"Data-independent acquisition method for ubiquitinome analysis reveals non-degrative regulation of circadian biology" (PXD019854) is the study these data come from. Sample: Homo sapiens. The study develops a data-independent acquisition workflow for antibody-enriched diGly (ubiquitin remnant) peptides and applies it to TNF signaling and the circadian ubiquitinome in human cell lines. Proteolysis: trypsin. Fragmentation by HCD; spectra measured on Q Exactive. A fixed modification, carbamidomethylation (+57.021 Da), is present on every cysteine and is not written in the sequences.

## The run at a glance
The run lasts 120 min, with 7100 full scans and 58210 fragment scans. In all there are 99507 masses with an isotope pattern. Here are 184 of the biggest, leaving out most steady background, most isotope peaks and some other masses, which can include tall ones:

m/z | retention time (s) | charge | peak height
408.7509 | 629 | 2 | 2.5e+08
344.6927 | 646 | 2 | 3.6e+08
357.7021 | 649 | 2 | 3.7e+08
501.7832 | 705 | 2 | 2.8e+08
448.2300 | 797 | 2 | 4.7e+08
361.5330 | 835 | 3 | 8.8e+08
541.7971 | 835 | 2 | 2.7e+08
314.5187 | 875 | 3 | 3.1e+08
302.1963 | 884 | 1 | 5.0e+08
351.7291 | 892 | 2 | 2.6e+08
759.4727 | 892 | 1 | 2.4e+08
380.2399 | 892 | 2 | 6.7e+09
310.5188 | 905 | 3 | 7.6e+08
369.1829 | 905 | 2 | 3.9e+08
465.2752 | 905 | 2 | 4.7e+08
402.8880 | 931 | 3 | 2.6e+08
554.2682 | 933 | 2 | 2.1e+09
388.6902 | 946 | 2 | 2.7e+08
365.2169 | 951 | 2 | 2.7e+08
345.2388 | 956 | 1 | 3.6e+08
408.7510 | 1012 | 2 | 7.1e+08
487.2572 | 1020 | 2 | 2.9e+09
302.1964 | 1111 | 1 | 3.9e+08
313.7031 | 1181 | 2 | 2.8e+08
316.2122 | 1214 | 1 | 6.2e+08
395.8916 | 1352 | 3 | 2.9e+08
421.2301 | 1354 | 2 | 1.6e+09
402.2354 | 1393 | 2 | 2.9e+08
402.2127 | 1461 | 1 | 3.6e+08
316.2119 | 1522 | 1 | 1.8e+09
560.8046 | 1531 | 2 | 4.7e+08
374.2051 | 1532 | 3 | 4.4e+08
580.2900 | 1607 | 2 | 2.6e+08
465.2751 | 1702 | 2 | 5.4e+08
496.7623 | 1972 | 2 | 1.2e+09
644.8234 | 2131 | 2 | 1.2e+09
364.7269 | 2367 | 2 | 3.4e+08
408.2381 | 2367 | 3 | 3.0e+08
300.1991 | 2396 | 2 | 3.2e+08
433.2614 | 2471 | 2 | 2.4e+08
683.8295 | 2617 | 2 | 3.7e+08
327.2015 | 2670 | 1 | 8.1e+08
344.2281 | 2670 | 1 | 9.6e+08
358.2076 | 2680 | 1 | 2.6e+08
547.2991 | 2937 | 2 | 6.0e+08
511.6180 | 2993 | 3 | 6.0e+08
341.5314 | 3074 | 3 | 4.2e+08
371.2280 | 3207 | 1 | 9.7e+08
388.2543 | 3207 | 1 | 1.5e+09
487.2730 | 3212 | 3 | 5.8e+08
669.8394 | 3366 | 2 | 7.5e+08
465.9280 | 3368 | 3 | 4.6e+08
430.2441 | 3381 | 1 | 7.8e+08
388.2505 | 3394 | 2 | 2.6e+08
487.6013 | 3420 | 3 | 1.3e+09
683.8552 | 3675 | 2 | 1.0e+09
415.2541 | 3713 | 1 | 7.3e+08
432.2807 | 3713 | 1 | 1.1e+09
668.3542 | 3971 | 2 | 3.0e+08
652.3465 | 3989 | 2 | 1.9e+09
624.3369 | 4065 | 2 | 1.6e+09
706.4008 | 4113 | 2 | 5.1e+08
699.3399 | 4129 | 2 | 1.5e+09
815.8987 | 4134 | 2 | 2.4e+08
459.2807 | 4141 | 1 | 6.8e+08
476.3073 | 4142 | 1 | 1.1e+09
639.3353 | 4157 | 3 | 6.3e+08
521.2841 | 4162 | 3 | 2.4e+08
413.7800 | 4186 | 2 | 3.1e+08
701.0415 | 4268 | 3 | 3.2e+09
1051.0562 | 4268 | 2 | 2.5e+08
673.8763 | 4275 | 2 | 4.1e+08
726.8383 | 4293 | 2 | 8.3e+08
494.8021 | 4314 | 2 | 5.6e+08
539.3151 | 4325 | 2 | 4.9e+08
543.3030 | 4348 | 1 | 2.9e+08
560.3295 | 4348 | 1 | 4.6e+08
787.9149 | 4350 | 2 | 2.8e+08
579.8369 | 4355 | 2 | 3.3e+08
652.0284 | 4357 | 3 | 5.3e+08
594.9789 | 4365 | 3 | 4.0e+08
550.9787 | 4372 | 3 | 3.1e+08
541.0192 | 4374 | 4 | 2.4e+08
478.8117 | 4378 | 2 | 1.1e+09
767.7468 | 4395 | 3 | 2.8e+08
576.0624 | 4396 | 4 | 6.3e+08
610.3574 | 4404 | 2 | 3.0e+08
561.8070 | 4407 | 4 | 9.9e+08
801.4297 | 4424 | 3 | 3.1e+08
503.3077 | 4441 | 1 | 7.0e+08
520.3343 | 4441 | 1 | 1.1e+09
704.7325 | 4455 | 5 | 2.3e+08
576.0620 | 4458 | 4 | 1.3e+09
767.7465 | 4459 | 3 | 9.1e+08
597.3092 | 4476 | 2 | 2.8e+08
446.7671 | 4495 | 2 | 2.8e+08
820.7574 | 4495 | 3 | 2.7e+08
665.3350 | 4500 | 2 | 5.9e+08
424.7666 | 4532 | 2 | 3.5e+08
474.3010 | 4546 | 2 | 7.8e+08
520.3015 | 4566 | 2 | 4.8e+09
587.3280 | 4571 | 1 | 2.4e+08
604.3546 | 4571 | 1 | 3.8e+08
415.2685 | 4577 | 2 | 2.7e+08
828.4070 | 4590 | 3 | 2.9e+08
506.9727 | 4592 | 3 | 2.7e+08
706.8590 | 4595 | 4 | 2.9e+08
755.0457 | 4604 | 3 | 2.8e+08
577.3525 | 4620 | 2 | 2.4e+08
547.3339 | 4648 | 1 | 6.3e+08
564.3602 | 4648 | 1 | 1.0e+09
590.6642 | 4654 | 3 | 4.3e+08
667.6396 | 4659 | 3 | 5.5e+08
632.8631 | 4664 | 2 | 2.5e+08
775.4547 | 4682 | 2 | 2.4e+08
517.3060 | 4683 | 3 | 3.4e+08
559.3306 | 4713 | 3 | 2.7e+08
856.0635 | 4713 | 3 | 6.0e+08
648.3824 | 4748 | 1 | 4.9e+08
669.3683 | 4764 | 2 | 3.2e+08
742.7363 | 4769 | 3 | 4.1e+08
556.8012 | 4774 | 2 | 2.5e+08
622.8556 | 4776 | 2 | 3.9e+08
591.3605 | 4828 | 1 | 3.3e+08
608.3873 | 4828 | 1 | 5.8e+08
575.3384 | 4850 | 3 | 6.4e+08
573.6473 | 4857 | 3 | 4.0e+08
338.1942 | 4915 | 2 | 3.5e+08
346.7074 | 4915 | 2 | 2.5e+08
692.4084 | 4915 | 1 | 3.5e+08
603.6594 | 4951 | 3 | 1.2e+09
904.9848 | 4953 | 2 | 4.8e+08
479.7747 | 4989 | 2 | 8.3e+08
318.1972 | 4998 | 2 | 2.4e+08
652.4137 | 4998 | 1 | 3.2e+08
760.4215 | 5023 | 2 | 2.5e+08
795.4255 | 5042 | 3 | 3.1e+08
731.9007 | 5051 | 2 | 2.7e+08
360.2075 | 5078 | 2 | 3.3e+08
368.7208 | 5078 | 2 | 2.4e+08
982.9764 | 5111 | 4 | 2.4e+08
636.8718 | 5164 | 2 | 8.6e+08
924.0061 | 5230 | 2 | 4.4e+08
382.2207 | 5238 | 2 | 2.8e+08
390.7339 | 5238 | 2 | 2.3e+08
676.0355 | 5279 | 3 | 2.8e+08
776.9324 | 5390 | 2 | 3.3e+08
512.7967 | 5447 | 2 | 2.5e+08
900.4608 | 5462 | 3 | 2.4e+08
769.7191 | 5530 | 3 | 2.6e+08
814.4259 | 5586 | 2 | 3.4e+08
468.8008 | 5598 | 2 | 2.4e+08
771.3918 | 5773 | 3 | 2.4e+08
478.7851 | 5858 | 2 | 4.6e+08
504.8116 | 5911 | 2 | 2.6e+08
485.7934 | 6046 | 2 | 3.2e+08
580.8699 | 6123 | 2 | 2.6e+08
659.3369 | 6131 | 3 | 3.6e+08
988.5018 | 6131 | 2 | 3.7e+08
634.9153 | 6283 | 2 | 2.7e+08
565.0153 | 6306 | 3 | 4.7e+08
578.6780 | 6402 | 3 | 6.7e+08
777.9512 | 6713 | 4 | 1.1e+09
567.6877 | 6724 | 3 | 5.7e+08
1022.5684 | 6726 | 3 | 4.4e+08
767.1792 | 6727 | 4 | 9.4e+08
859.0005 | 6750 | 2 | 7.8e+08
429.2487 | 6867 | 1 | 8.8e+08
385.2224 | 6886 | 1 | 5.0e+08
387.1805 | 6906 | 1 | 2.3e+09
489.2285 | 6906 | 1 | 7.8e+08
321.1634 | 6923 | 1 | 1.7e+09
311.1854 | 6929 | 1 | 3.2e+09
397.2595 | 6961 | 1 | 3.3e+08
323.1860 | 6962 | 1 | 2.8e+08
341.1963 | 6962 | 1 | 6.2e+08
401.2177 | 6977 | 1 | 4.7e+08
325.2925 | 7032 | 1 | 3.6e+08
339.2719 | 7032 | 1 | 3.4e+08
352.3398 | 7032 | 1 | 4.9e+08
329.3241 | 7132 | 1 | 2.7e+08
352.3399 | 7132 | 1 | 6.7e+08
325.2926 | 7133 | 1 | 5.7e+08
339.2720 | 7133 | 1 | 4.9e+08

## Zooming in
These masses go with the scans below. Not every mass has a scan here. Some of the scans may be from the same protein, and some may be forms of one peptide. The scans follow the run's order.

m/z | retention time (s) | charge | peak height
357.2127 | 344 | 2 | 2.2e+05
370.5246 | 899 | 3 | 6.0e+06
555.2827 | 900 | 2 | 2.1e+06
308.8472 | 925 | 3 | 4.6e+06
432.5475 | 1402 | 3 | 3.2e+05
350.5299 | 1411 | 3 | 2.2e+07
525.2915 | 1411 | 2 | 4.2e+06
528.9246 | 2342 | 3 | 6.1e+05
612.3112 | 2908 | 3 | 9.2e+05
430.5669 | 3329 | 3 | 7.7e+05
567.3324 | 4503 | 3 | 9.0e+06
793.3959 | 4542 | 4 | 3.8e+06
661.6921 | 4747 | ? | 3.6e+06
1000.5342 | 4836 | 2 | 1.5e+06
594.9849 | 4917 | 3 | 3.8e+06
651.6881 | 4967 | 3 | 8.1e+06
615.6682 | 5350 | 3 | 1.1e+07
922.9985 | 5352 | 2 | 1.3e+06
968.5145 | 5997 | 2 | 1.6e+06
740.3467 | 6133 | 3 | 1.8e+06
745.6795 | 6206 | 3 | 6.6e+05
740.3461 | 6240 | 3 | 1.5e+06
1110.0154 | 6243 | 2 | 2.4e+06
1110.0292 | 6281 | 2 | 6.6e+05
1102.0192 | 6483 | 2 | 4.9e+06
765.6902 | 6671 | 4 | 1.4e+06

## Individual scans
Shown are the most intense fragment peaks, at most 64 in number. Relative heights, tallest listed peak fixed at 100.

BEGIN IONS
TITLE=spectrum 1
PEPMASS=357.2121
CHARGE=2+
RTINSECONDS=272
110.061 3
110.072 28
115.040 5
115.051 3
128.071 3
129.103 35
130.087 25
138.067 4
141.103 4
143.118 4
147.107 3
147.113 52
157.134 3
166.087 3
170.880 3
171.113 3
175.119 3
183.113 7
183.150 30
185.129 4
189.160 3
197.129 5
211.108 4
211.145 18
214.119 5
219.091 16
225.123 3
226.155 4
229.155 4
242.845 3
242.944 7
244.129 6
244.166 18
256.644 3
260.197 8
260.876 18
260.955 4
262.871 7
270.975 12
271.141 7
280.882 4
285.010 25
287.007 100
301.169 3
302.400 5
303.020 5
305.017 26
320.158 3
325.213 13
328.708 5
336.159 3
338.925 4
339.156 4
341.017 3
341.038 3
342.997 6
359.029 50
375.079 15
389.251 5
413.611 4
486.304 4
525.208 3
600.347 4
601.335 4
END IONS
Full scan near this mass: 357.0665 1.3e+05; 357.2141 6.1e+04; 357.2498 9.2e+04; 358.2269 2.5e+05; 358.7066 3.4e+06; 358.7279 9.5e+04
Candidate sequences: unidentified

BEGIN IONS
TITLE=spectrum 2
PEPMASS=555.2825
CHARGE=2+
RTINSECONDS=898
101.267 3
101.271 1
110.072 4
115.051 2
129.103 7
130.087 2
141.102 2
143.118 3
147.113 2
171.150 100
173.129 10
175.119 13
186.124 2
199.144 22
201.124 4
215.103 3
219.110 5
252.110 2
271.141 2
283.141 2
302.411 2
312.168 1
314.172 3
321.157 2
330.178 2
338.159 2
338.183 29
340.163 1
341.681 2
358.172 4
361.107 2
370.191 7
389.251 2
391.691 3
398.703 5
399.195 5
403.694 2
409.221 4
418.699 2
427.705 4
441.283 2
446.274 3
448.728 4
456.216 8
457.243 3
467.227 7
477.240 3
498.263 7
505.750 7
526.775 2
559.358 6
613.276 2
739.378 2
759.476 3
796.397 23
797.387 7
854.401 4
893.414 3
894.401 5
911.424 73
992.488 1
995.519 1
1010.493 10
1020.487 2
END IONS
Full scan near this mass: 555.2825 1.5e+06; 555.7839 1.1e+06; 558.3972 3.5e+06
Candidate sequences:
  VVDK(gg)SEYR	99%
Source protein: Condensin-2 complex subunit D3 (NCAPD3, P42695)
Fragment annotation:
171.150	a(2)
175.119	y(1)
199.144	b(2)
215.103	int(VD)
312.168	int(K(gg)S-H2O)
314.172	b(3)
321.157	y(2)-NH3
330.178	int(K(gg)S)
338.183	y(2)
358.172	int(DK(gg))
398.703	y(5)++
456.216	y(6)++
457.243	int(VDK(gg))
467.227	y(3)
505.750	y(7)++
796.397	y(5)
893.414	y(6)-H2O
894.401	y(6)-NH3
911.424	y(6)
992.488	y(7)-H2O
1010.493	y(7)

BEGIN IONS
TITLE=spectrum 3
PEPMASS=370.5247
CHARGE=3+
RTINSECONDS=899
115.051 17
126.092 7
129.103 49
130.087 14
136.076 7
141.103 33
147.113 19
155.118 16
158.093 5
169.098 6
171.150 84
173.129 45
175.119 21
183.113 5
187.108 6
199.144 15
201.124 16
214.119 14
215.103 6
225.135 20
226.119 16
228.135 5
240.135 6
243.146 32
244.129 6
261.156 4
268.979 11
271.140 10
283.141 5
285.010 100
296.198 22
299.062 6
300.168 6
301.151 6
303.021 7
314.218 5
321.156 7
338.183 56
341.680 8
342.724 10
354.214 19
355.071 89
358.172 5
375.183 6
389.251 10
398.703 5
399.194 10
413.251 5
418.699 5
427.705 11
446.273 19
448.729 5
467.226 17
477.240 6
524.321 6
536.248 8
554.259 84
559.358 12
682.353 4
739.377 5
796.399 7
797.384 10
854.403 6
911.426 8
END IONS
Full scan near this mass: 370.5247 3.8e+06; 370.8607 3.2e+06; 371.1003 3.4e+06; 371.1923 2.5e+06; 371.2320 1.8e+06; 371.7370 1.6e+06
The same neutral mass as scan 2, at another charge and at about the same time. Recurring here: that scan's b(2), y(1), y(2), y(3), y(5), y(5)++ and y(6).
Candidate sequences:
  VVDK(gg)SEYR	99%
Source protein: Condensin-2 complex subunit D3 (NCAPD3, P42695)
Fragment annotation:
136.076	immonium Y
158.093	y(1)-NH3
171.150	a(2)
175.119	y(1)
199.144	b(2)
321.156	y(2)-NH3
338.183	y(2)
398.703	y(5)++
467.226	y(3)
536.248	y(4)-H2O
554.259	y(4)
796.399	y(5)
911.426	y(6)

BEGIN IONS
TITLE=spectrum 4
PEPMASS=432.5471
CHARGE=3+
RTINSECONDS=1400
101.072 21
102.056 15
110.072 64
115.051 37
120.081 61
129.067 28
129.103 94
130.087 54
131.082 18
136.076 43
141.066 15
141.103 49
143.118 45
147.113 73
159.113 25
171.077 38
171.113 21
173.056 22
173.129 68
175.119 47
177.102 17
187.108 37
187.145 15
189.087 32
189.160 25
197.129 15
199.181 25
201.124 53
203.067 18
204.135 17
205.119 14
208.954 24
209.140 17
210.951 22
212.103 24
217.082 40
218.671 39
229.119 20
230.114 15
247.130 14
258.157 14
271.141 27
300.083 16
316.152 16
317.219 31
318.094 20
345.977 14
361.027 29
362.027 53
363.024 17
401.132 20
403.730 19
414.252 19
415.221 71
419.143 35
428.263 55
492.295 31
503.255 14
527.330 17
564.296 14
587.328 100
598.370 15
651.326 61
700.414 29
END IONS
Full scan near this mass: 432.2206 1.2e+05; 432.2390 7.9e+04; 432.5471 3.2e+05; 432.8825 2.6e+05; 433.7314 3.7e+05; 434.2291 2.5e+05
Candidate sequences:
  TDSDIISK(gg)M(ox)R	90%
Source protein: U2 small nuclear ribonucleoprotein B'' (SNRPB2, P08579)
Fragment annotation:
175.119	y(1)
189.087	a(2)
217.082	b(2)
258.157	y(2)-CH4SO
401.132	b(4)-H2O
419.143	b(4)
564.296	y(3)
587.328	y(4)-CH4SO
651.326	y(4)
700.414	y(5)-CH4SO

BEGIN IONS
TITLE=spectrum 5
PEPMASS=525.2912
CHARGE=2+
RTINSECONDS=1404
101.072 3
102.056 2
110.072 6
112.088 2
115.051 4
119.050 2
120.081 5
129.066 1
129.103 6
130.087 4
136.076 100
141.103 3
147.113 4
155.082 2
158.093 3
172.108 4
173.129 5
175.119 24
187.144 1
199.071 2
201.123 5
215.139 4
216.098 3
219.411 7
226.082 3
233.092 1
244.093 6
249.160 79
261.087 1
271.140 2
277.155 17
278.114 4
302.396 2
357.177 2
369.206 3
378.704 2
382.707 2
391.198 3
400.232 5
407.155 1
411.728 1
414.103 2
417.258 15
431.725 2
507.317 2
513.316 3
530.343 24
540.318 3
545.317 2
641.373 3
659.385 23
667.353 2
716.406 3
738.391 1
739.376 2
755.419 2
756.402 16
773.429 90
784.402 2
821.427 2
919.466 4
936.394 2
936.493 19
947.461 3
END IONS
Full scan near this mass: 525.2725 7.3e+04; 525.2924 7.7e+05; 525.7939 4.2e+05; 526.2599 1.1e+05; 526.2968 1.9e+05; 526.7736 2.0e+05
Candidate sequences:
  LYNELK(gg)R	99%
Source protein: Polyribonucleotide 5'-hydroxyl-kinase Clp1 (CLP1, Q92989)
Fragment annotation:
102.056	immonium E
112.088	immonium R-NH3
136.076	immonium Y
158.093	y(1)-NH3
175.119	y(1)
216.098	int(NE-CO)
226.082	int(NE-H2O)
244.093	int(NE)
249.160	a(2)
277.155	b(2)
278.114	int(YN)
357.177	int(NEL)
378.704	y(5)-NH3++
391.198	b(3)
400.232	y(2)-NH3
407.155	int(YNE)
417.258	y(2)
513.316	y(3)-NH3
530.343	y(3)
641.373	y(4)-H2O
659.385	y(4)
755.419	y(5)-H2O
756.402	y(5)-NH3
773.429	y(5)
919.466	y(6)-NH3
936.493	y(6)

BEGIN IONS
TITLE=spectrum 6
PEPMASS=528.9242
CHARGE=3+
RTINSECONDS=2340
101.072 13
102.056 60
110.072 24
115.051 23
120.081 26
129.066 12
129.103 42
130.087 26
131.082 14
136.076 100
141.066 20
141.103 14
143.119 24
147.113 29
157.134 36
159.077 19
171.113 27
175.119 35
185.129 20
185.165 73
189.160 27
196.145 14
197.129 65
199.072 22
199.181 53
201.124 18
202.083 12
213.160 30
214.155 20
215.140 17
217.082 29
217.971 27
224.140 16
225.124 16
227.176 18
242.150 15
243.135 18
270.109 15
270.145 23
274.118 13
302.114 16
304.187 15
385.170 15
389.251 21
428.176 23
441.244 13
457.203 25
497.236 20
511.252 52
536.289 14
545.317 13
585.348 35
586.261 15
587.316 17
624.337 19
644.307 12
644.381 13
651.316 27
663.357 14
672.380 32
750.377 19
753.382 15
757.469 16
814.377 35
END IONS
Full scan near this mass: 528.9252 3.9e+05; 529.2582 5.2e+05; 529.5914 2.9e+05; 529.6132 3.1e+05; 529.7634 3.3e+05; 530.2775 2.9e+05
Candidate sequences:
  QLASELEYDM(ox)K(gg)K	99%
Source protein: Condensin-2 complex subunit D3 (NCAPD3, P42695)
Fragment annotation:
101.072	a(1)
102.056	immonium E
129.103	y(1)-H2O
130.087	y(1)-NH3
136.076	immonium Y
147.113	y(1)
214.155	a(2)
224.140	b(2)-H2O
225.124	b(2)-NH3
242.150	b(2)
389.251	y(2)
511.252	b(5)-H2O
536.289	y(3)
587.316	y(4)-CH4SO
624.337	b(6)-H2O
651.316	y(4)
750.377	y(5)-CH4SO
753.382	b(7)-H2O
814.377	y(5)

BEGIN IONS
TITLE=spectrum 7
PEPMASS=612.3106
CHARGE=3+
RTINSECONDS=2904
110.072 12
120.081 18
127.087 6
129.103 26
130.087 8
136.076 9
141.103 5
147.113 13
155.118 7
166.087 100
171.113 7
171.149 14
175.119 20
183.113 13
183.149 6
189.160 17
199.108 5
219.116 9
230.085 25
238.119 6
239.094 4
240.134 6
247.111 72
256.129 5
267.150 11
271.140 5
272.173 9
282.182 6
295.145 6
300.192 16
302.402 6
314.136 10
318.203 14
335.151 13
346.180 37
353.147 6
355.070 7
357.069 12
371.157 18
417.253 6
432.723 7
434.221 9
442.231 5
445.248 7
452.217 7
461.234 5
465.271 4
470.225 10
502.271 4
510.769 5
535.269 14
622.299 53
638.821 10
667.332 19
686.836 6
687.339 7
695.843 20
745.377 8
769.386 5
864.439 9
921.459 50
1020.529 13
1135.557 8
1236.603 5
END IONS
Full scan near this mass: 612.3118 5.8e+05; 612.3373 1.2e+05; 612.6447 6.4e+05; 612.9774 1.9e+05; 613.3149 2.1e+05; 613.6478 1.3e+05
Candidate sequences:
  VM(ox)VVGPTDVGK(gg)STVCR	99%
Source protein: Polyribonucleotide 5'-hydroxyl-kinase Clp1 (CLP1, Q92989)
Fragment annotation:
171.113	int(PT-CO)
175.119	y(1)
183.113	b(2)-CH4SO
199.108	int(PT)
219.116	a(2)
238.119	int(GPT-H2O)
247.111	b(2)
256.129	int(GPT)
282.182	b(3)-CH4SO
314.136	int(PTD)
335.151	y(2)
346.180	b(3)
371.157	int(GPTD)
417.253	a(4)
432.723	y(6)++
434.221	y(3)
445.248	b(4)
461.234	y(7)++
470.225	int(PTDVG)
502.271	b(5)
510.769	y(8)++
535.269	y(4)
622.299	y(5)
667.332	y(11)++
686.836	y(12)-H2O++
687.339	y(12)-H2O++ 13C
695.843	y(12)++
745.377	y(13)++
864.439	y(6)
921.459	y(7)
1020.529	y(8)
1135.557	y(9)
1236.603	y(10)

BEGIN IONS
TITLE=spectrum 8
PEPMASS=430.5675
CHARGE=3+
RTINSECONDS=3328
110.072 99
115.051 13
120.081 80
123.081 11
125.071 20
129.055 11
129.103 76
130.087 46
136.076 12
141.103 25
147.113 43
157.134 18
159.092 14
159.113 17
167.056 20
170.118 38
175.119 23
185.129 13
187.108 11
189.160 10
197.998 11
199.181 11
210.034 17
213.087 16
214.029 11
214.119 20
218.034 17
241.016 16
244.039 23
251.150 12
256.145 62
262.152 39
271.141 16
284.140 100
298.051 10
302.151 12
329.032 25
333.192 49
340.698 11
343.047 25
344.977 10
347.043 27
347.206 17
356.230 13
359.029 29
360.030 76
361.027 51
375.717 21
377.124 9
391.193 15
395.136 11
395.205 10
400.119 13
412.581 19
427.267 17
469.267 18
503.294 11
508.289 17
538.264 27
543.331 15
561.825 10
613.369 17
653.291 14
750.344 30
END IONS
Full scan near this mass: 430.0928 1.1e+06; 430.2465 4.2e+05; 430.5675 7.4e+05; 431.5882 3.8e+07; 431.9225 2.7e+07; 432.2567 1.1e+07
Candidate sequences:
  LAK(gg)LPDFESR	99%
Source protein: Desmoglein-2 (DSG2, Q14126)
Fragment annotation:
120.081	immonium F
157.134	a(2)
175.119	y(1)
185.129	b(2)
262.152	y(2)
391.193	y(3)
427.267	b(3)
538.264	y(4)
653.291	y(5)
750.344	y(6)

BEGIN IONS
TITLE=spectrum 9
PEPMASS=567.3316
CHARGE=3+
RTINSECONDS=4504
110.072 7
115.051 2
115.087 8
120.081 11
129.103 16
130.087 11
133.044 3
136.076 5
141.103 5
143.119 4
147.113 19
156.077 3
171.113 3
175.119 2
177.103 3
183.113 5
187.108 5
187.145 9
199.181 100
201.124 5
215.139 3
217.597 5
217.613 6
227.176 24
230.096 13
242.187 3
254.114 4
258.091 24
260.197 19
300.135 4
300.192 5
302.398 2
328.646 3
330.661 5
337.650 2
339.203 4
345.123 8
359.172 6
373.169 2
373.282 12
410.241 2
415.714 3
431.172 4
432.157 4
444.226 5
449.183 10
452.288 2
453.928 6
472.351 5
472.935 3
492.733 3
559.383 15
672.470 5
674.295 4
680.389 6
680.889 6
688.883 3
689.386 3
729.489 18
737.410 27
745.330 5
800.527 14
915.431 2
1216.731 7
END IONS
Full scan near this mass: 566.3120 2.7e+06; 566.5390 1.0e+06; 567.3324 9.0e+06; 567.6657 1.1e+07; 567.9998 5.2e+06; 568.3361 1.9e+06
Candidate sequences:
  LLPCSSK(gg)AGLSVLLK	99%
Source protein: GPI-anchor transamidase component PIGT (PIGT, Q969N2)
Fragment annotation:
129.103	y(1)-H2O
130.087	y(1)-NH3
133.044	immonium C(cam)
143.119	int(GL-CO)
147.113	y(1)
171.113	int(GL)
183.113	int(LS-H2O)
187.108	int(SV)
187.145	y(3)++
199.181	a(2)
201.124	int(LS)
227.176	b(2)
230.096	int(PC-CO)
242.187	y(2)-H2O
258.091	int(PC)
260.197	y(2)
300.192	int(LSV)
345.123	int(PCS)
373.282	y(3)
432.157	int(PCSS)
472.351	y(4)
559.383	y(5)
672.470	y(6)
674.295	int(PCSSK(gg))
688.883	y(12)++
689.386	y(12)++ 13C
729.489	y(7)
737.410	y(13)++
745.330	int(PCSSK(gg)A)
800.527	y(8)
1216.731	y(11)

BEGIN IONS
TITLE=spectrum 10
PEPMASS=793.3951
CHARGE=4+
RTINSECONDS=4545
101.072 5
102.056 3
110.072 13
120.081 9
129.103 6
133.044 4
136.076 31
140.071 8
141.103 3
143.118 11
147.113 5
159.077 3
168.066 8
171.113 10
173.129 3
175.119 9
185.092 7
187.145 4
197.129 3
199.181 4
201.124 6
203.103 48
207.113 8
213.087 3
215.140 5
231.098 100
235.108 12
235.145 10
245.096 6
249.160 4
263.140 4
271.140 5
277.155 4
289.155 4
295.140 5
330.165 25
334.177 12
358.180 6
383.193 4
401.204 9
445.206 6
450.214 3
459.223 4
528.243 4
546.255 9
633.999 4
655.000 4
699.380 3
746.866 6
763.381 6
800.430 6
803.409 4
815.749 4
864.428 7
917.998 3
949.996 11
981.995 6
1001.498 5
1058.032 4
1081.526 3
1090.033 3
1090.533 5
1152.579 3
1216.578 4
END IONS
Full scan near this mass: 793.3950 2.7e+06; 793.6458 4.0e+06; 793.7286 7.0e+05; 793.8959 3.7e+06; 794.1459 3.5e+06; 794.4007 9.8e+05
Candidate sequences:
  TEVAYVSK(gg)DTPM(ox)LLYLNTHTALEQM(ox)R	99%
Source protein: Polyribonucleotide 5'-hydroxyl-kinase Clp1 (CLP1, Q92989)
Fragment annotation:
101.072	immonium Q
102.056	immonium E
110.072	immonium H
136.076	immonium Y
143.118	int(VA-CO)
171.113	int(VA)
175.119	y(1)
203.103	a(2)
207.113	int(AY-CO)
213.087	b(2)-H2O
231.098	b(2)
235.108	int(AY)
235.145	int(YV-CO)
245.096	int(PM(ox))
249.160	int(LY-CO)
263.140	int(YV)
277.155	int(LY)
330.165	b(3)
334.177	int(VAY)
358.180	int(PM(ox)L)
383.193	b(4)-H2O
401.204	b(4)
445.206	int(SK(gg)D)
450.214	y(3)
459.223	int(K(gg)DT)
546.255	b(5)-H2O
655.000	y(16)+++
699.380	y(6)-CH4SO
746.866	y(12)++
763.381	y(6)
800.430	y(7)-CH4SO
803.409	y(13)++
864.428	y(7)
949.996	y(16)-CH4SO++
981.995	y(16)++
1058.032	y(18)-CH4SO++
1081.526	y(18)-NH3++
1090.033	y(18)++
1090.533	y(18)++ 13C
1152.579	y(10)-CH4SO
1216.578	y(10)

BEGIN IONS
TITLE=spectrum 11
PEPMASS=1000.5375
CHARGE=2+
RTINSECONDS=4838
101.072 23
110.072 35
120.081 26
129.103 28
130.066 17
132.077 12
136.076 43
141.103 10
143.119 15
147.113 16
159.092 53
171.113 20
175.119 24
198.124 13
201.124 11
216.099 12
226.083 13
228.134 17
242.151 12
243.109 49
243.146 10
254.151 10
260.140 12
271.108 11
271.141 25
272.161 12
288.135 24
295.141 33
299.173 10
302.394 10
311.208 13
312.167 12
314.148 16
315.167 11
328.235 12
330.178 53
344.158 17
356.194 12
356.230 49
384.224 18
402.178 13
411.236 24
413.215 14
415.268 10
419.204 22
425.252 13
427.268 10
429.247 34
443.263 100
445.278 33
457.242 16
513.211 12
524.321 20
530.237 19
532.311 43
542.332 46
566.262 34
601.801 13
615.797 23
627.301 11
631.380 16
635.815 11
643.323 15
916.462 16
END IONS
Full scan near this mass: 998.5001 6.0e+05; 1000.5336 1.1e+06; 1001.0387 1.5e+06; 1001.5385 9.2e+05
Candidate sequences:
  WTNQLNSLNQAVVSK(gg)LA	85%
  something else	15%
Source protein: COP9 signalosome complex subunit 2 (COPS2, P61201)
Fragment annotation:
101.072	immonium Q
159.092	immonium W
260.140	a(2)
288.135	b(2)
402.178	b(3)
427.268	y(3)-H2O
445.278	y(3)
513.211	b(4)-NH3
530.237	b(4)
532.311	y(4)
631.380	y(5)
643.323	b(5)

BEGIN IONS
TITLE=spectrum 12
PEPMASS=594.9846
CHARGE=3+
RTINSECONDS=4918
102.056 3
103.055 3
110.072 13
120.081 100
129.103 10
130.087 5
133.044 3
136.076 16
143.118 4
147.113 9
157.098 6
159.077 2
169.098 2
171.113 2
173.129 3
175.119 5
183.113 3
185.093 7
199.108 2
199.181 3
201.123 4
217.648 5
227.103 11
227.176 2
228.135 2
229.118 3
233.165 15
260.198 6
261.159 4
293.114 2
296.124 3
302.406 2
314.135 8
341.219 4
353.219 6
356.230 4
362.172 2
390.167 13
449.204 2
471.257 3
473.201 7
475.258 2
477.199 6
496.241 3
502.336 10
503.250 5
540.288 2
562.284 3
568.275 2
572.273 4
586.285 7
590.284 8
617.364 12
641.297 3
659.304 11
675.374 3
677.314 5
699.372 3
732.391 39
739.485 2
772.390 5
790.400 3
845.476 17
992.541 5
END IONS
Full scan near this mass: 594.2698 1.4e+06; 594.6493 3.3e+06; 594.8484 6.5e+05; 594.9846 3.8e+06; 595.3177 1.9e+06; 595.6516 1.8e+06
Candidate sequences:
  SPEYLSLFIDDK(gg)LK at M+1	99%
Source protein: Cullin-3 (CUL3, Q13618)
Fragment annotation:
102.056	immonium E
120.081	immonium F
129.103	y(1)-H2O
130.087	y(1)-NH3
136.076	immonium Y
147.113	y(1)
157.098	a(2)
173.129	int(LS-CO)
183.113	int(LS-H2O)
185.093	b(2)
199.108	int(PE-CO)
201.123	int(LS)
227.103	int(PE)
229.118	int(ID)
233.165	int(LF-CO)
260.198	y(2)
261.159	int(LF)
293.114	int(EY)
296.124	b(3)-H2O
314.135	b(3)
356.230	int(K(gg)L)
390.167	int(PEY)
449.204	a(4)
471.257	int(DK(gg)L)
473.201	int(DDK(gg))
477.199	b(4)
502.336	y(3)
503.250	int(PEYL)
572.273	b(5)-H2O
586.285	int(IDDK(gg))
590.284	b(5)
617.364	y(4)
659.304	b(6)-H2O
677.314	b(6)
732.391	y(5)
772.390	b(7)-H2O
790.400	b(7)
845.476	y(6)
992.541	y(7)

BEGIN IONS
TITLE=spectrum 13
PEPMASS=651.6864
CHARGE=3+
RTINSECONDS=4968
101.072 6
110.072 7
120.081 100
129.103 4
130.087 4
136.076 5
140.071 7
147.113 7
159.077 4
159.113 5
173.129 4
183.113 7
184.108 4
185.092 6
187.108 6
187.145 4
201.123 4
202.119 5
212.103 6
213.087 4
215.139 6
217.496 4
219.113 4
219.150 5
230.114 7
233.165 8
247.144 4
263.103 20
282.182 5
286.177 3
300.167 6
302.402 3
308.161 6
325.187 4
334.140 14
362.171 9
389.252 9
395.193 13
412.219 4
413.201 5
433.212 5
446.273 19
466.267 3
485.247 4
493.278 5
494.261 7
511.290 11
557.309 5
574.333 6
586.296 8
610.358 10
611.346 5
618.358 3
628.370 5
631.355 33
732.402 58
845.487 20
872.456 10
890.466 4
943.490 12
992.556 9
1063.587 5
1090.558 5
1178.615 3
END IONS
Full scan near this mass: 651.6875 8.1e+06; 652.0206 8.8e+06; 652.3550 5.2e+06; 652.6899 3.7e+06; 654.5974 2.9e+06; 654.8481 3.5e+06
Candidate sequences:
  QTLSVVFDAFITGQGK(gg)K	99%
Source protein: GPI-anchor transamidase component PIGT (PIGT, Q969N2)
Fragment annotation:
101.072	a(1)
120.081	immonium F
129.103	y(1)-H2O
130.087	y(1)-NH3
147.113	y(1)
159.077	int(TG)
159.113	int(SV-CO)
173.129	int(LS-CO)
183.113	int(LS-H2O)
187.108	int(SV)
187.145	int(TL-CO)
201.123	int(LS)
202.119	a(2)
212.103	b(2)-H2O
213.087	b(2)-NH3
215.139	int(TL)
219.113	int(AF)
219.150	int(VF-CO)
230.114	b(2)
247.144	int(VF)
263.103	int(FD)
286.177	int(SVV)
300.167	int(GK(gg))
325.187	b(3)-H2O
334.140	int(FDA)
362.171	int(VFD)
389.252	y(2)
412.219	b(4)-H2O
413.201	b(4)-NH3
433.212	int(VFDA)
446.273	y(3)
485.247	int(GQGK(gg))
511.290	b(5)-H2O
557.309	y(4)-NH3
574.333	y(4)
610.358	b(6)-H2O
611.346	b(6)-NH3
628.370	b(6)
631.355	y(5)
732.402	y(6)
845.487	y(7)
872.456	b(8)-H2O
890.466	b(8)
943.490	b(9)-H2O
992.556	y(8)
1063.587	y(9)
1090.558	b(10)-H2O
1178.615	y(10)

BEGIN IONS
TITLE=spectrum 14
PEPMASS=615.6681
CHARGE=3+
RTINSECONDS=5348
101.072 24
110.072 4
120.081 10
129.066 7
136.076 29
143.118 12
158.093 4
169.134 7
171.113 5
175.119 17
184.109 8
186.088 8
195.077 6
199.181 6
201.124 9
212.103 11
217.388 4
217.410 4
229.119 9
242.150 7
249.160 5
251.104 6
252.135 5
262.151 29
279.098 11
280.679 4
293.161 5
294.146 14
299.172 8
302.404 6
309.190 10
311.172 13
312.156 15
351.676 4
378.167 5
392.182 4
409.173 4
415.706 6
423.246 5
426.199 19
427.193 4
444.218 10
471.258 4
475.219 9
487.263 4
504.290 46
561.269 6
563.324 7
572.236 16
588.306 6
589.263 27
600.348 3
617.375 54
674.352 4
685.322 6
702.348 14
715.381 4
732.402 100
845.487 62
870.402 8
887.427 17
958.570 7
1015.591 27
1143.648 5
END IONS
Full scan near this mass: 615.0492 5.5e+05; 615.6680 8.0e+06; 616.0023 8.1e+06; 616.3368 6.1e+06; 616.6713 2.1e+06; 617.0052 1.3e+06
Candidate sequences:
  NPVDYIQGLLDLK(gg)SR	99%
Source protein: Cullin-3 (CUL3, Q13618)
Fragment annotation:
101.072	immonium Q
136.076	immonium Y
143.118	int(GL-CO)
158.093	y(1)-NH3
171.113	int(GL)
175.119	y(1)
184.109	a(2)
186.088	int(QG)
195.077	b(2)-NH3
201.124	int(LD-CO)
212.103	b(2)
229.119	int(LD)
242.150	int(IQ)
251.104	int(DY-CO)
262.151	y(2)
279.098	int(DY)
293.161	b(3)-H2O
294.146	b(3)-NH3
299.172	int(IQG)
309.190	y(4)++
311.172	b(3)
312.156	int(PVD)
378.167	int(VDY)
392.182	int(DYI)
409.173	b(4)-NH3
423.246	y(6)++
426.199	b(4)
471.258	int(DLK(gg))
475.219	int(PVDY)
487.263	y(3)-NH3
504.290	y(3)
561.269	a(5)
563.324	y(9)-H2O++
572.236	b(5)-NH3
588.306	int(PVDYI)
589.263	b(5)
600.348	y(4)-NH3
617.375	y(4)
674.352	a(6)
685.322	b(6)-NH3
702.348	b(6)
715.381	y(5)-NH3
732.402	y(5)
845.487	y(6)
870.402	b(8)-NH3
887.427	b(8)
958.570	y(7)
1015.591	y(8)
1143.648	y(9)

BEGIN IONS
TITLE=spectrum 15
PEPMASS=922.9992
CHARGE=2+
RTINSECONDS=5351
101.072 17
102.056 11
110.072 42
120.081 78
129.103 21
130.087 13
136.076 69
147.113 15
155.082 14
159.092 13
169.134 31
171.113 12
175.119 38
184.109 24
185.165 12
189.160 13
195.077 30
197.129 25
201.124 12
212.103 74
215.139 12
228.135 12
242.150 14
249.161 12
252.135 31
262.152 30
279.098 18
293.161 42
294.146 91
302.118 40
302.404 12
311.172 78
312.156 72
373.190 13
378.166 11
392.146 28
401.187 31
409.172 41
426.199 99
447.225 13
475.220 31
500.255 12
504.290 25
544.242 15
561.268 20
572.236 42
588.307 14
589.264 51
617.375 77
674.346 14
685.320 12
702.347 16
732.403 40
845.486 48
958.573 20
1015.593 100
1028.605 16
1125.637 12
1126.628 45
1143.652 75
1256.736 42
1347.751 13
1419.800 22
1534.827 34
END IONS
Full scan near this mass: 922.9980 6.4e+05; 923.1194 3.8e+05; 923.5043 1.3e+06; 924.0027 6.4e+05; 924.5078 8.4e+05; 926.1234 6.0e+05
The same neutral mass as scan 14, in a different charge state and at about the same time. Recurring here: scan 14's y(2), y(3), y(4), y(5), y(6), y(7), y(8) and y(9).
Candidate sequences:
  NPVDYIQGLLDLK(gg)SR	99%
Source protein: Cullin-3 (CUL3, Q13618)
Fragment annotation:
101.072	immonium Q
136.076	immonium Y
169.134	int(PV-CO)
171.113	int(GL)
175.119	y(1)
184.109	a(2)
195.077	b(2)-NH3
197.129	int(PV)
212.103	b(2)
242.150	int(IQ)
262.152	y(2)
279.098	int(DY)
293.161	b(3)-H2O
294.146	b(3)-NH3
311.172	b(3)
312.156	int(PVD)
378.166	int(VDY)
409.172	b(4)-NH3
426.199	b(4)
475.220	int(PVDY)
504.290	y(3)
561.268	a(5)
572.236	b(5)-NH3
588.307	int(PVDYI)
589.264	b(5)
617.375	y(4)
685.320	b(6)-NH3
702.347	b(6)
732.403	y(5)
845.486	y(6)
958.573	y(7)
1015.593	y(8)
1125.637	y(9)-H2O
1126.628	y(9)-NH3
1143.652	y(9)
1256.736	y(10)
1419.800	y(11)
1534.827	y(12)

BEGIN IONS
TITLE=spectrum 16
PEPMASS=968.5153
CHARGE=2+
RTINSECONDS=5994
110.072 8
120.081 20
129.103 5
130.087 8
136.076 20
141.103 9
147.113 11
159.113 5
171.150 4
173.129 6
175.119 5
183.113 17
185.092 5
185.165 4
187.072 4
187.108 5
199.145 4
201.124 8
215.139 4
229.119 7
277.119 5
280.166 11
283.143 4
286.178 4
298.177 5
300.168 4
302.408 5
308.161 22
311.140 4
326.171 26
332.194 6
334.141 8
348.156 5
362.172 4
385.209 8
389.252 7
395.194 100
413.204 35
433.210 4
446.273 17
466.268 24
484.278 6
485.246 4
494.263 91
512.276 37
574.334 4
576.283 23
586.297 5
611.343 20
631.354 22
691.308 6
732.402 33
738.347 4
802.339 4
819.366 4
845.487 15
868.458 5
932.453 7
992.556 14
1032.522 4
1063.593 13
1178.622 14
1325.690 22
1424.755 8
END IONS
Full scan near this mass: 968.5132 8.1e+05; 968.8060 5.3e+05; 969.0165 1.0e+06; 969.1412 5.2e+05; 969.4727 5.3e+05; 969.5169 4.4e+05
Against scan 13, the neutral mass is about 17.02 Da lighter. Shared peaks include scan 13's y(3), y(4), y(5), y(6), y(7), y(8), y(9) and y(10). Shifted by that mass: that scan's b(6) to 611.343.
Candidate sequences:
  (pyro)-QTLSVVFDAFITGQGK(gg)K	99%
Source protein: GPI-anchor transamidase component PIGT (PIGT, Q969N2)
Fragment annotation:
120.081	immonium F
129.103	y(1)-H2O
130.087	y(1)-NH3
147.113	y(1)
159.113	int(SV-CO)
171.150	int(VV-CO)
173.129	int(LS-CO)
183.113	int(LS-H2O)
185.092	a(2)
187.072	int(DA)
187.108	int(SV)
199.145	int(VV)
201.124	int(LS)
215.139	int(TL)
286.178	int(SVV)
298.177	a(3)
300.168	int(GK(gg))
308.161	b(3)-H2O
326.171	b(3)
334.141	int(FDA)
362.172	int(VFD)
385.209	a(4)
389.252	y(2)
395.194	b(4)-H2O
413.204	b(4)
433.210	int(VFDA)
446.273	y(3)
484.278	a(5)
485.246	int(GQGK(gg))
494.263	b(5)-H2O
512.276	b(5)
574.334	y(4)
611.343	b(6)
631.354	y(5)
732.402	y(6)
845.487	y(7)
992.556	y(8)
1063.593	y(9)
1178.622	y(10)
1325.690	y(11)
1424.755	y(12)
Apparently also in the isolation window: TTYFEIFTAGAGTGEVEVVIQDPM(ox)GQK (3+), giving y(3) 332.194, y(5) 576.283, y(6) 691.308, y(7) 819.366, y(8) 932.453

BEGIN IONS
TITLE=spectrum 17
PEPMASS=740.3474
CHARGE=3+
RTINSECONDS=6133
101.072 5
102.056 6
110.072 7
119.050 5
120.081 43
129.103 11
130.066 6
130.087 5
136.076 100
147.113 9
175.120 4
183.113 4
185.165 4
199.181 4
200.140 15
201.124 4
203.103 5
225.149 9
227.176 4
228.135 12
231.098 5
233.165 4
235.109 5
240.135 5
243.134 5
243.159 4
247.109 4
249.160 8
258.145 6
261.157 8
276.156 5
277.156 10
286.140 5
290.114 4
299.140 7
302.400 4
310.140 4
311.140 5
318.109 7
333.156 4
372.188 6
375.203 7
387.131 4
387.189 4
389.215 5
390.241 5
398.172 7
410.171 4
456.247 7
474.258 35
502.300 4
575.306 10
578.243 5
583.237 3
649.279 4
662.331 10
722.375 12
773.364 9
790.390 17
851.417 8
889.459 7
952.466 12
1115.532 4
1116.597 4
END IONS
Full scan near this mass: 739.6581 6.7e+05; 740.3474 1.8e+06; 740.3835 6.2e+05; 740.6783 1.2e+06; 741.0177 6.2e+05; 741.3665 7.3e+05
Candidate sequences:
  DW(ox)SFYLLYYTEFTPTEK	75%
  something else	25%
Source protein: Beta-2-microglobulin (B2M, P61769), if the peptide is right
Fragment annotation:
102.056	immonium E
120.081	immonium F
129.103	y(1)-H2O
130.087	y(1)-NH3
136.076	immonium Y
147.113	y(1)
199.181	int(LL-CO)
203.103	int(TE-CO)
227.176	int(LL)
231.098	int(TE)
235.109	int(SF)
249.160	int(YL-CO)
258.145	y(2)-H2O
276.156	y(2)
277.156	int(YL)
290.114	a(2)
311.140	int(FY)
318.109	b(2)
387.131	b(3)-H2O
390.241	int(YLL)
398.172	int(SFY)
456.247	y(4)-H2O
474.258	y(4)
575.306	y(5)
722.375	y(6)
851.417	y(7)
952.466	y(8)
1115.532	y(9)

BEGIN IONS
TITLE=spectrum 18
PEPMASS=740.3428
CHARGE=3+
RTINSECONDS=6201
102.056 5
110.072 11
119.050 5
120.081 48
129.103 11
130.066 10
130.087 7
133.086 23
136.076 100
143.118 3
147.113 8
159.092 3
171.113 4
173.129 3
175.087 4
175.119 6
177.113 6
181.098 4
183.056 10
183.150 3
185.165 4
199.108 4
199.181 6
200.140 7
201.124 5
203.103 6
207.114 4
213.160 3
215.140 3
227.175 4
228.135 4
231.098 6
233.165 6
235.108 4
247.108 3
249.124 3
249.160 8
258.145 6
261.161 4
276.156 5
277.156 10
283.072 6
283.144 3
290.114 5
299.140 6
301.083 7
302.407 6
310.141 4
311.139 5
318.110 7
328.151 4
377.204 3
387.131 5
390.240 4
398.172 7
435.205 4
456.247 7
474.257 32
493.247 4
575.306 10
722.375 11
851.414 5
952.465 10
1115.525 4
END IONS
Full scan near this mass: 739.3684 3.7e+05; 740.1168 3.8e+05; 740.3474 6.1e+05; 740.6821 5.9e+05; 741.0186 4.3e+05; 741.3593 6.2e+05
Candidate sequences:
  DW(ox)SFYLLYYTEFTPTEK	75%
  something else	25%
Source protein: Beta-2-microglobulin (B2M, P61769), if the peptide is right
Fragment annotation:
102.056	immonium E
120.081	immonium F
129.103	y(1)-H2O
130.087	y(1)-NH3
136.076	immonium Y
147.113	y(1)
159.092	immonium W
171.113	int(TP-CO)
181.098	int(TP-H2O)
199.108	int(TP)
199.181	int(LL-CO)
203.103	int(TE-CO)
207.114	int(SF-CO)
227.175	int(LL)
231.098	int(TE)
235.108	int(SF)
249.124	int(FT)
249.160	int(YL-CO)
258.145	y(2)-H2O
276.156	y(2)
277.156	int(YL)
283.144	int(FY-CO)
290.114	a(2)
310.141	int(PTE-H2O)
311.139	int(FY)
318.110	b(2)
328.151	int(PTE)
377.204	y(3)
387.131	b(3)-H2O
390.240	int(YLL)
398.172	int(SFY)
456.247	y(4)-H2O
474.257	y(4)
575.306	y(5)
722.375	y(6)
851.414	y(7)
952.465	y(8)
1115.525	y(9)

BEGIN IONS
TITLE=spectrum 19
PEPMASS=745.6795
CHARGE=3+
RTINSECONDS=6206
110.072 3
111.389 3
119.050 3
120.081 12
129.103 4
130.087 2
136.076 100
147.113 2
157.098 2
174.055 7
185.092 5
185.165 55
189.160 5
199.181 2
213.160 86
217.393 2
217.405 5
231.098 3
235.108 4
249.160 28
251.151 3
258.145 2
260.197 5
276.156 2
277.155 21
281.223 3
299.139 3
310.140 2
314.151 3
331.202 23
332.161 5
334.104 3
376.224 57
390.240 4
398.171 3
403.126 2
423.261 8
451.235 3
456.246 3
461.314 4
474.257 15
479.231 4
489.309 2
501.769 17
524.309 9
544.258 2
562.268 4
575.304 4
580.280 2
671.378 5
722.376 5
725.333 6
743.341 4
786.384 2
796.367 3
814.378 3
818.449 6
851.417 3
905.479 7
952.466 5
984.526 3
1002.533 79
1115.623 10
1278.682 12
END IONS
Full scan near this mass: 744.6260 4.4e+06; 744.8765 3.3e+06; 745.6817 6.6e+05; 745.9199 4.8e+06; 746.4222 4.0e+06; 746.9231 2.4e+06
Candidate sequences:
  DW(diox)SFYLLYYTEFTPTEK	75%
  something else	25%
Source protein: Beta-2-microglobulin (B2M, P61769), if the peptide is right
Fragment annotation:
120.081	immonium F
129.103	y(1)-H2O
130.087	y(1)-NH3
136.076	immonium Y
147.113	y(1)
258.145	y(2)-H2O
276.156	y(2)
334.104	b(2)
390.240	int(YLL)
398.171	int(SFY)
403.126	b(3)-H2O
456.246	y(4)-H2O
474.257	y(4)
575.304	y(5)
722.376	y(6)
851.417	y(7)
952.466	y(8)

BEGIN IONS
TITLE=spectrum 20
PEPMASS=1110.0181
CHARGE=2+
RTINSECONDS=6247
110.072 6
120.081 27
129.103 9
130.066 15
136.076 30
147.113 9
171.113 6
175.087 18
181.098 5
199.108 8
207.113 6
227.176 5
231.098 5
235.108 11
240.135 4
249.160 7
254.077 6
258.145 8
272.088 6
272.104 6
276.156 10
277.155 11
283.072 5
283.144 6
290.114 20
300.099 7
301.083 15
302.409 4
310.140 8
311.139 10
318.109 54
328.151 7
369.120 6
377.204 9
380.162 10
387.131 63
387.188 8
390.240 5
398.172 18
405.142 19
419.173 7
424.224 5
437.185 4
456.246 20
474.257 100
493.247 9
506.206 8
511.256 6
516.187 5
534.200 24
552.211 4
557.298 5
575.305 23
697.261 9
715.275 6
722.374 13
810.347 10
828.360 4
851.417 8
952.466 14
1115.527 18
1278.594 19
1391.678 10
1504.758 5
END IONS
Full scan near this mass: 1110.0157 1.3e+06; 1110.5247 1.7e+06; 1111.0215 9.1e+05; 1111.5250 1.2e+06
Candidate sequences:
  DW(ox)SFYLLYYTEFTPTEK	75%
  something else	25%
Source protein: Beta-2-microglobulin (B2M, P61769), if the peptide is right
Fragment annotation:
120.081	immonium F
129.103	y(1)-H2O
136.076	immonium Y
147.113	y(1)
171.113	int(TP-CO)
181.098	int(TP-H2O)
199.108	int(TP)
207.113	int(SF-CO)
227.176	int(LL)
231.098	int(TE)
235.108	int(SF)
249.160	int(YL-CO)
258.145	y(2)-H2O
276.156	y(2)
277.155	int(YL)
283.144	int(FY-CO)
290.114	a(2)
300.099	b(2)-H2O
310.140	int(PTE-H2O)
311.139	int(FY)
318.109	b(2)
328.151	int(PTE)
377.204	y(3)
380.162	int(SFY-H2O)
387.131	b(3)-H2O
390.240	int(YLL)
398.172	int(SFY)
405.142	b(3)
419.173	int(W(ox)SF-H2O)
424.224	int(FYL)
437.185	int(W(ox)SF)
456.246	y(4)-H2O
474.257	y(4)
511.256	int(SFYL)
534.200	b(4)-H2O
552.211	b(4)
557.298	y(5)-H2O
575.305	y(5)
697.261	b(5)-H2O
715.275	b(5)
722.374	y(6)
810.347	b(6)-H2O
828.360	b(6)
851.417	y(7)
952.466	y(8)
1115.527	y(9)
1278.594	y(10)
1391.678	y(11)
1504.758	y(12)

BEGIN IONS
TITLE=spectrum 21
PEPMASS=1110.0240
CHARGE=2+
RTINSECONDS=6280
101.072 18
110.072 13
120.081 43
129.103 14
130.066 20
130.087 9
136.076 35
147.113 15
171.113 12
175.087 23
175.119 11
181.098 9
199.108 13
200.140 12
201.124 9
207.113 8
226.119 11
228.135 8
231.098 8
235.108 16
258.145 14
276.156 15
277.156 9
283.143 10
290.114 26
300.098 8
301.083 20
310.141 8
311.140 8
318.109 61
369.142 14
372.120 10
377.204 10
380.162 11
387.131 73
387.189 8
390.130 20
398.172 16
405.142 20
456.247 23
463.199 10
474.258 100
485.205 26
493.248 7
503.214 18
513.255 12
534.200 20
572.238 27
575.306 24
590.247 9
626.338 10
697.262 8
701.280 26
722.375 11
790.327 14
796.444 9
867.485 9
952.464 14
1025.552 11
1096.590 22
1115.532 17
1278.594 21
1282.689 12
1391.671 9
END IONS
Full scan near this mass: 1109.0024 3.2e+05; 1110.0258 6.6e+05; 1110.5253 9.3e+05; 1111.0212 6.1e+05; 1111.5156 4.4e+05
Candidate sequences:
  DW(ox)SFYLLYYTEFTPTEK	40%
  something else	60%
Source protein: Beta-2-microglobulin (B2M, P61769), if the peptide is right
Fragment annotation:
120.081	immonium F
129.103	y(1)-H2O
130.087	y(1)-NH3
136.076	immonium Y
147.113	y(1)
171.113	int(TP-CO)
181.098	int(TP-H2O)
199.108	int(TP)
207.113	int(SF-CO)
231.098	int(TE)
235.108	int(SF)
258.145	y(2)-H2O
276.156	y(2)
277.156	int(YL)
283.143	int(FY-CO)
290.114	a(2)
300.098	b(2)-H2O
311.140	int(FY)
318.109	b(2)
377.204	y(3)
380.162	int(SFY-H2O)
387.131	b(3)-H2O
398.172	int(SFY)
405.142	b(3)
456.247	y(4)-H2O
474.258	y(4)
534.200	b(4)-H2O
575.306	y(5)
697.262	b(5)-H2O
722.375	y(6)
952.464	y(8)
1115.532	y(9)
1278.594	y(10)
1391.671	y(11)

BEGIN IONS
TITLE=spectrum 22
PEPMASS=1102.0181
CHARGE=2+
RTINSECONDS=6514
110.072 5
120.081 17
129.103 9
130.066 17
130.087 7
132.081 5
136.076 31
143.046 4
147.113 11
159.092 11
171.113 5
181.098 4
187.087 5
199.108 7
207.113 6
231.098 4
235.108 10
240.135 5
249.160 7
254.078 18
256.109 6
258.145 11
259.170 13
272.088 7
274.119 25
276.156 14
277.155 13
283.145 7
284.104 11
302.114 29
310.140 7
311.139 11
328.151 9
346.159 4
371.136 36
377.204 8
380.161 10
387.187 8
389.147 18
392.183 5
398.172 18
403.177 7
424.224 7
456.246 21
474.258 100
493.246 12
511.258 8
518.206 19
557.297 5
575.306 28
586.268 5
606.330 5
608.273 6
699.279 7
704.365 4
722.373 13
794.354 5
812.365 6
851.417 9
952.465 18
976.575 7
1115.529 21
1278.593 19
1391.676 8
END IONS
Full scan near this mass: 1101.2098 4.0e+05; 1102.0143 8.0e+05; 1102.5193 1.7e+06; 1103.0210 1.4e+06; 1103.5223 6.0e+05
Candidate sequences:
  DWSFYLLYYTEFTPTEK	99%
Source protein: Beta-2-microglobulin (B2M, P61769)
Fragment annotation:
120.081	immonium F
129.103	y(1)-H2O
130.087	y(1)-NH3
136.076	immonium Y
147.113	y(1)
159.092	immonium W
171.113	int(TP-CO)
181.098	int(TP-H2O)
199.108	int(TP)
207.113	int(SF-CO)
231.098	int(TE)
235.108	int(SF)
249.160	int(YL-CO)
258.145	y(2)-H2O
274.119	a(2)
276.156	y(2)
277.155	int(YL)
283.145	int(FY-CO)
284.104	b(2)-H2O
302.114	b(2)
310.140	int(PTE-H2O)
311.139	int(FY)
328.151	int(PTE)
371.136	b(3)-H2O
377.204	y(3)
380.161	int(SFY-H2O)
389.147	b(3)
398.172	int(SFY)
424.224	int(FYL)
456.246	y(4)-H2O
474.258	y(4)
511.258	int(SFYL)
518.206	b(4)-H2O
557.297	y(5)-H2O
575.306	y(5)
699.279	b(5)
704.365	y(6)-H2O
722.373	y(6)
794.354	b(6)-H2O
812.365	b(6)
851.417	y(7)
952.465	y(8)
1115.529	y(9)
1278.593	y(10)
1391.676	y(11)

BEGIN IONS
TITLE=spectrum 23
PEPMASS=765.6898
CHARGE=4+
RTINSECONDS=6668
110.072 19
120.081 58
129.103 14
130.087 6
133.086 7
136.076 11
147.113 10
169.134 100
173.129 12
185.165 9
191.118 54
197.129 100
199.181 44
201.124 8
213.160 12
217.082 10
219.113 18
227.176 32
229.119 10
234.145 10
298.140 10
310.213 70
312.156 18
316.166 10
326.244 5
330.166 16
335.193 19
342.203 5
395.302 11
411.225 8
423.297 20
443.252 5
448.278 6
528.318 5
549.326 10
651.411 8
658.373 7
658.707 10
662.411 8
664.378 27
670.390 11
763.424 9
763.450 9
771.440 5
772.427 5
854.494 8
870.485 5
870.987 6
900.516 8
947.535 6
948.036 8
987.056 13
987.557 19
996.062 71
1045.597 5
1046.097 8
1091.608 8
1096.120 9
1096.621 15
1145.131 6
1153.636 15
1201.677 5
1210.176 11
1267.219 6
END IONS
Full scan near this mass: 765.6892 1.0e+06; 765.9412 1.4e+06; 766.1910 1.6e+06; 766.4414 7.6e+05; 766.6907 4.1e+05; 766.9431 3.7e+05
Candidate sequences:
  AFPVLLLDTVPWYLRLYVHTLTITSK	99%
Source protein: GPI-anchor transamidase component PIGT (PIGT, Q969N2)
Fragment annotation:
110.072	immonium H
120.081	immonium F
129.103	y(1)-H2O
130.087	y(1)-NH3
136.076	immonium Y
147.113	y(1)
169.134	int(PV-CO)
173.129	int(TV-CO)
185.165	int(VL-CO)
191.118	a(2)
197.129	int(PV)
199.181	int(LL-CO)
201.124	int(TV)
213.160	int(VL)
217.082	int(DT)
219.113	b(2)
227.176	int(LL)
229.119	int(LD)
234.145	y(2)
310.213	int(PVL)
312.156	int(LDT-H2O)
316.166	b(3)
326.244	int(VLL)
330.166	int(LDT)
335.193	y(3)
342.203	int(LLD)
423.297	int(PVLL)
443.252	int(LLDT)
448.278	y(4)
528.318	b(5)
549.326	y(5)
651.411	int(PVLLLD)
662.411	y(6)
664.378	y(16)+++
763.450	y(7)
854.494	y(14)++
900.516	y(8)
947.535	y(15)++
948.036	y(15)++ 13C
987.056	y(16)-H2O++
987.557	y(16)-NH3++
996.062	y(16)++
1045.597	y(17)++
1046.097	y(17)++ 13C
1096.120	y(18)++
1096.621	y(18)++ 13C
1153.636	y(19)++
1210.176	y(20)++

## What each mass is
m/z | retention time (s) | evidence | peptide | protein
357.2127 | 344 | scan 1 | unknown | -
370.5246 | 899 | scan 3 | VVDK(gg)SEYR | NCAPD3
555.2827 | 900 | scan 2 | VVDK(gg)SEYR | NCAPD3
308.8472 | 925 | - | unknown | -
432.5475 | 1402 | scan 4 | TDSDIISK(gg)M(ox)R | SNRPB2
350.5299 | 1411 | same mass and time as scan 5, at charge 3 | LYNELK(gg)R | CLP1
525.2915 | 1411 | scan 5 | LYNELK(gg)R | CLP1
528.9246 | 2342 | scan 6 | QLASELEYDM(ox)K(gg)K | NCAPD3
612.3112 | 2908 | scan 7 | VM(ox)VVGPTDVGK(gg)STVCR | CLP1
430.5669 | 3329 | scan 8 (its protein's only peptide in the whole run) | LAK(gg)LPDFESR | DSG2 (rests on one peptide)
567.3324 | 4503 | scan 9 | LLPCSSK(gg)AGLSVLLK | PIGT
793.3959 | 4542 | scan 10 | TEVAYVSK(gg)DTPM(ox)LLYLNTHTALEQM(ox)R | CLP1
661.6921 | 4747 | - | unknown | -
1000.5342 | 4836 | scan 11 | WTNQLNSLNQAVVSK(gg)LA | COPS2
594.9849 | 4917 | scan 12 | SPEYLSLFIDDK(gg)LK at M+1 | CUL3
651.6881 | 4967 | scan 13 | QTLSVVFDAFITGQGK(gg)K | PIGT
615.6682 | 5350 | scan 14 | NPVDYIQGLLDLK(gg)SR | CUL3
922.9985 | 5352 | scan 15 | NPVDYIQGLLDLK(gg)SR | CUL3
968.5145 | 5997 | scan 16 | (pyro)-QTLSVVFDAFITGQGK(gg)K | PIGT
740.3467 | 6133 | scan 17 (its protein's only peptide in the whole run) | DW(ox)SFYLLYYTEFTPTEK (uncertain) | B2M, if the peptide is right (rests on one peptide)
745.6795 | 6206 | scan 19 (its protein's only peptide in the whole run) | DW(diox)SFYLLYYTEFTPTEK (uncertain) | B2M, if the peptide is right (rests on one peptide)
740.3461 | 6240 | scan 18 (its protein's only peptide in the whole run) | DW(ox)SFYLLYYTEFTPTEK (uncertain) | B2M, if the peptide is right (rests on one peptide)
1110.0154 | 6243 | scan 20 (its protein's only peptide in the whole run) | DW(ox)SFYLLYYTEFTPTEK (uncertain) | B2M, if the peptide is right (rests on one peptide)
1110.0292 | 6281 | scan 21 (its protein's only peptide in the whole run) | DW(ox)SFYLLYYTEFTPTEK (only a guess) | B2M, if the peptide is right (rests on one peptide)
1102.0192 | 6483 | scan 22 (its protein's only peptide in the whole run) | DWSFYLLYYTEFTPTEK | B2M (rests on one peptide)
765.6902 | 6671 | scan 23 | AFPVLLLDTVPWYLRLYVHTLTITSK | PIGT

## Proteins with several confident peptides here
- Scans 2, 3 and 6: 2 peptides of Condensin-2 complex subunit D3 (NCAPD3, P42695). These scans cover residues 364-371 and 1247-1258 of its 1498 residues.
- Scans 5, 7 and 10: 3 peptides of Polyribonucleotide 5'-hydroxyl-kinase Clp1 (CLP1, Q92989). These scans cover residues 79-104, 117-132 and 262-268 of its 425 residues.
- Scans 9, 13, 16 and 23: 3 peptides of GPI-anchor transamidase component PIGT (PIGT, Q969N2). These scans cover residues 192-206, 240-256 and 380-405 of its 578 residues.
- Scans 12, 14 and 15: 2 peptides of Cullin-3 (CUL3, Q13618). These scans cover residues 337-351 and 384-397 of its 768 residues.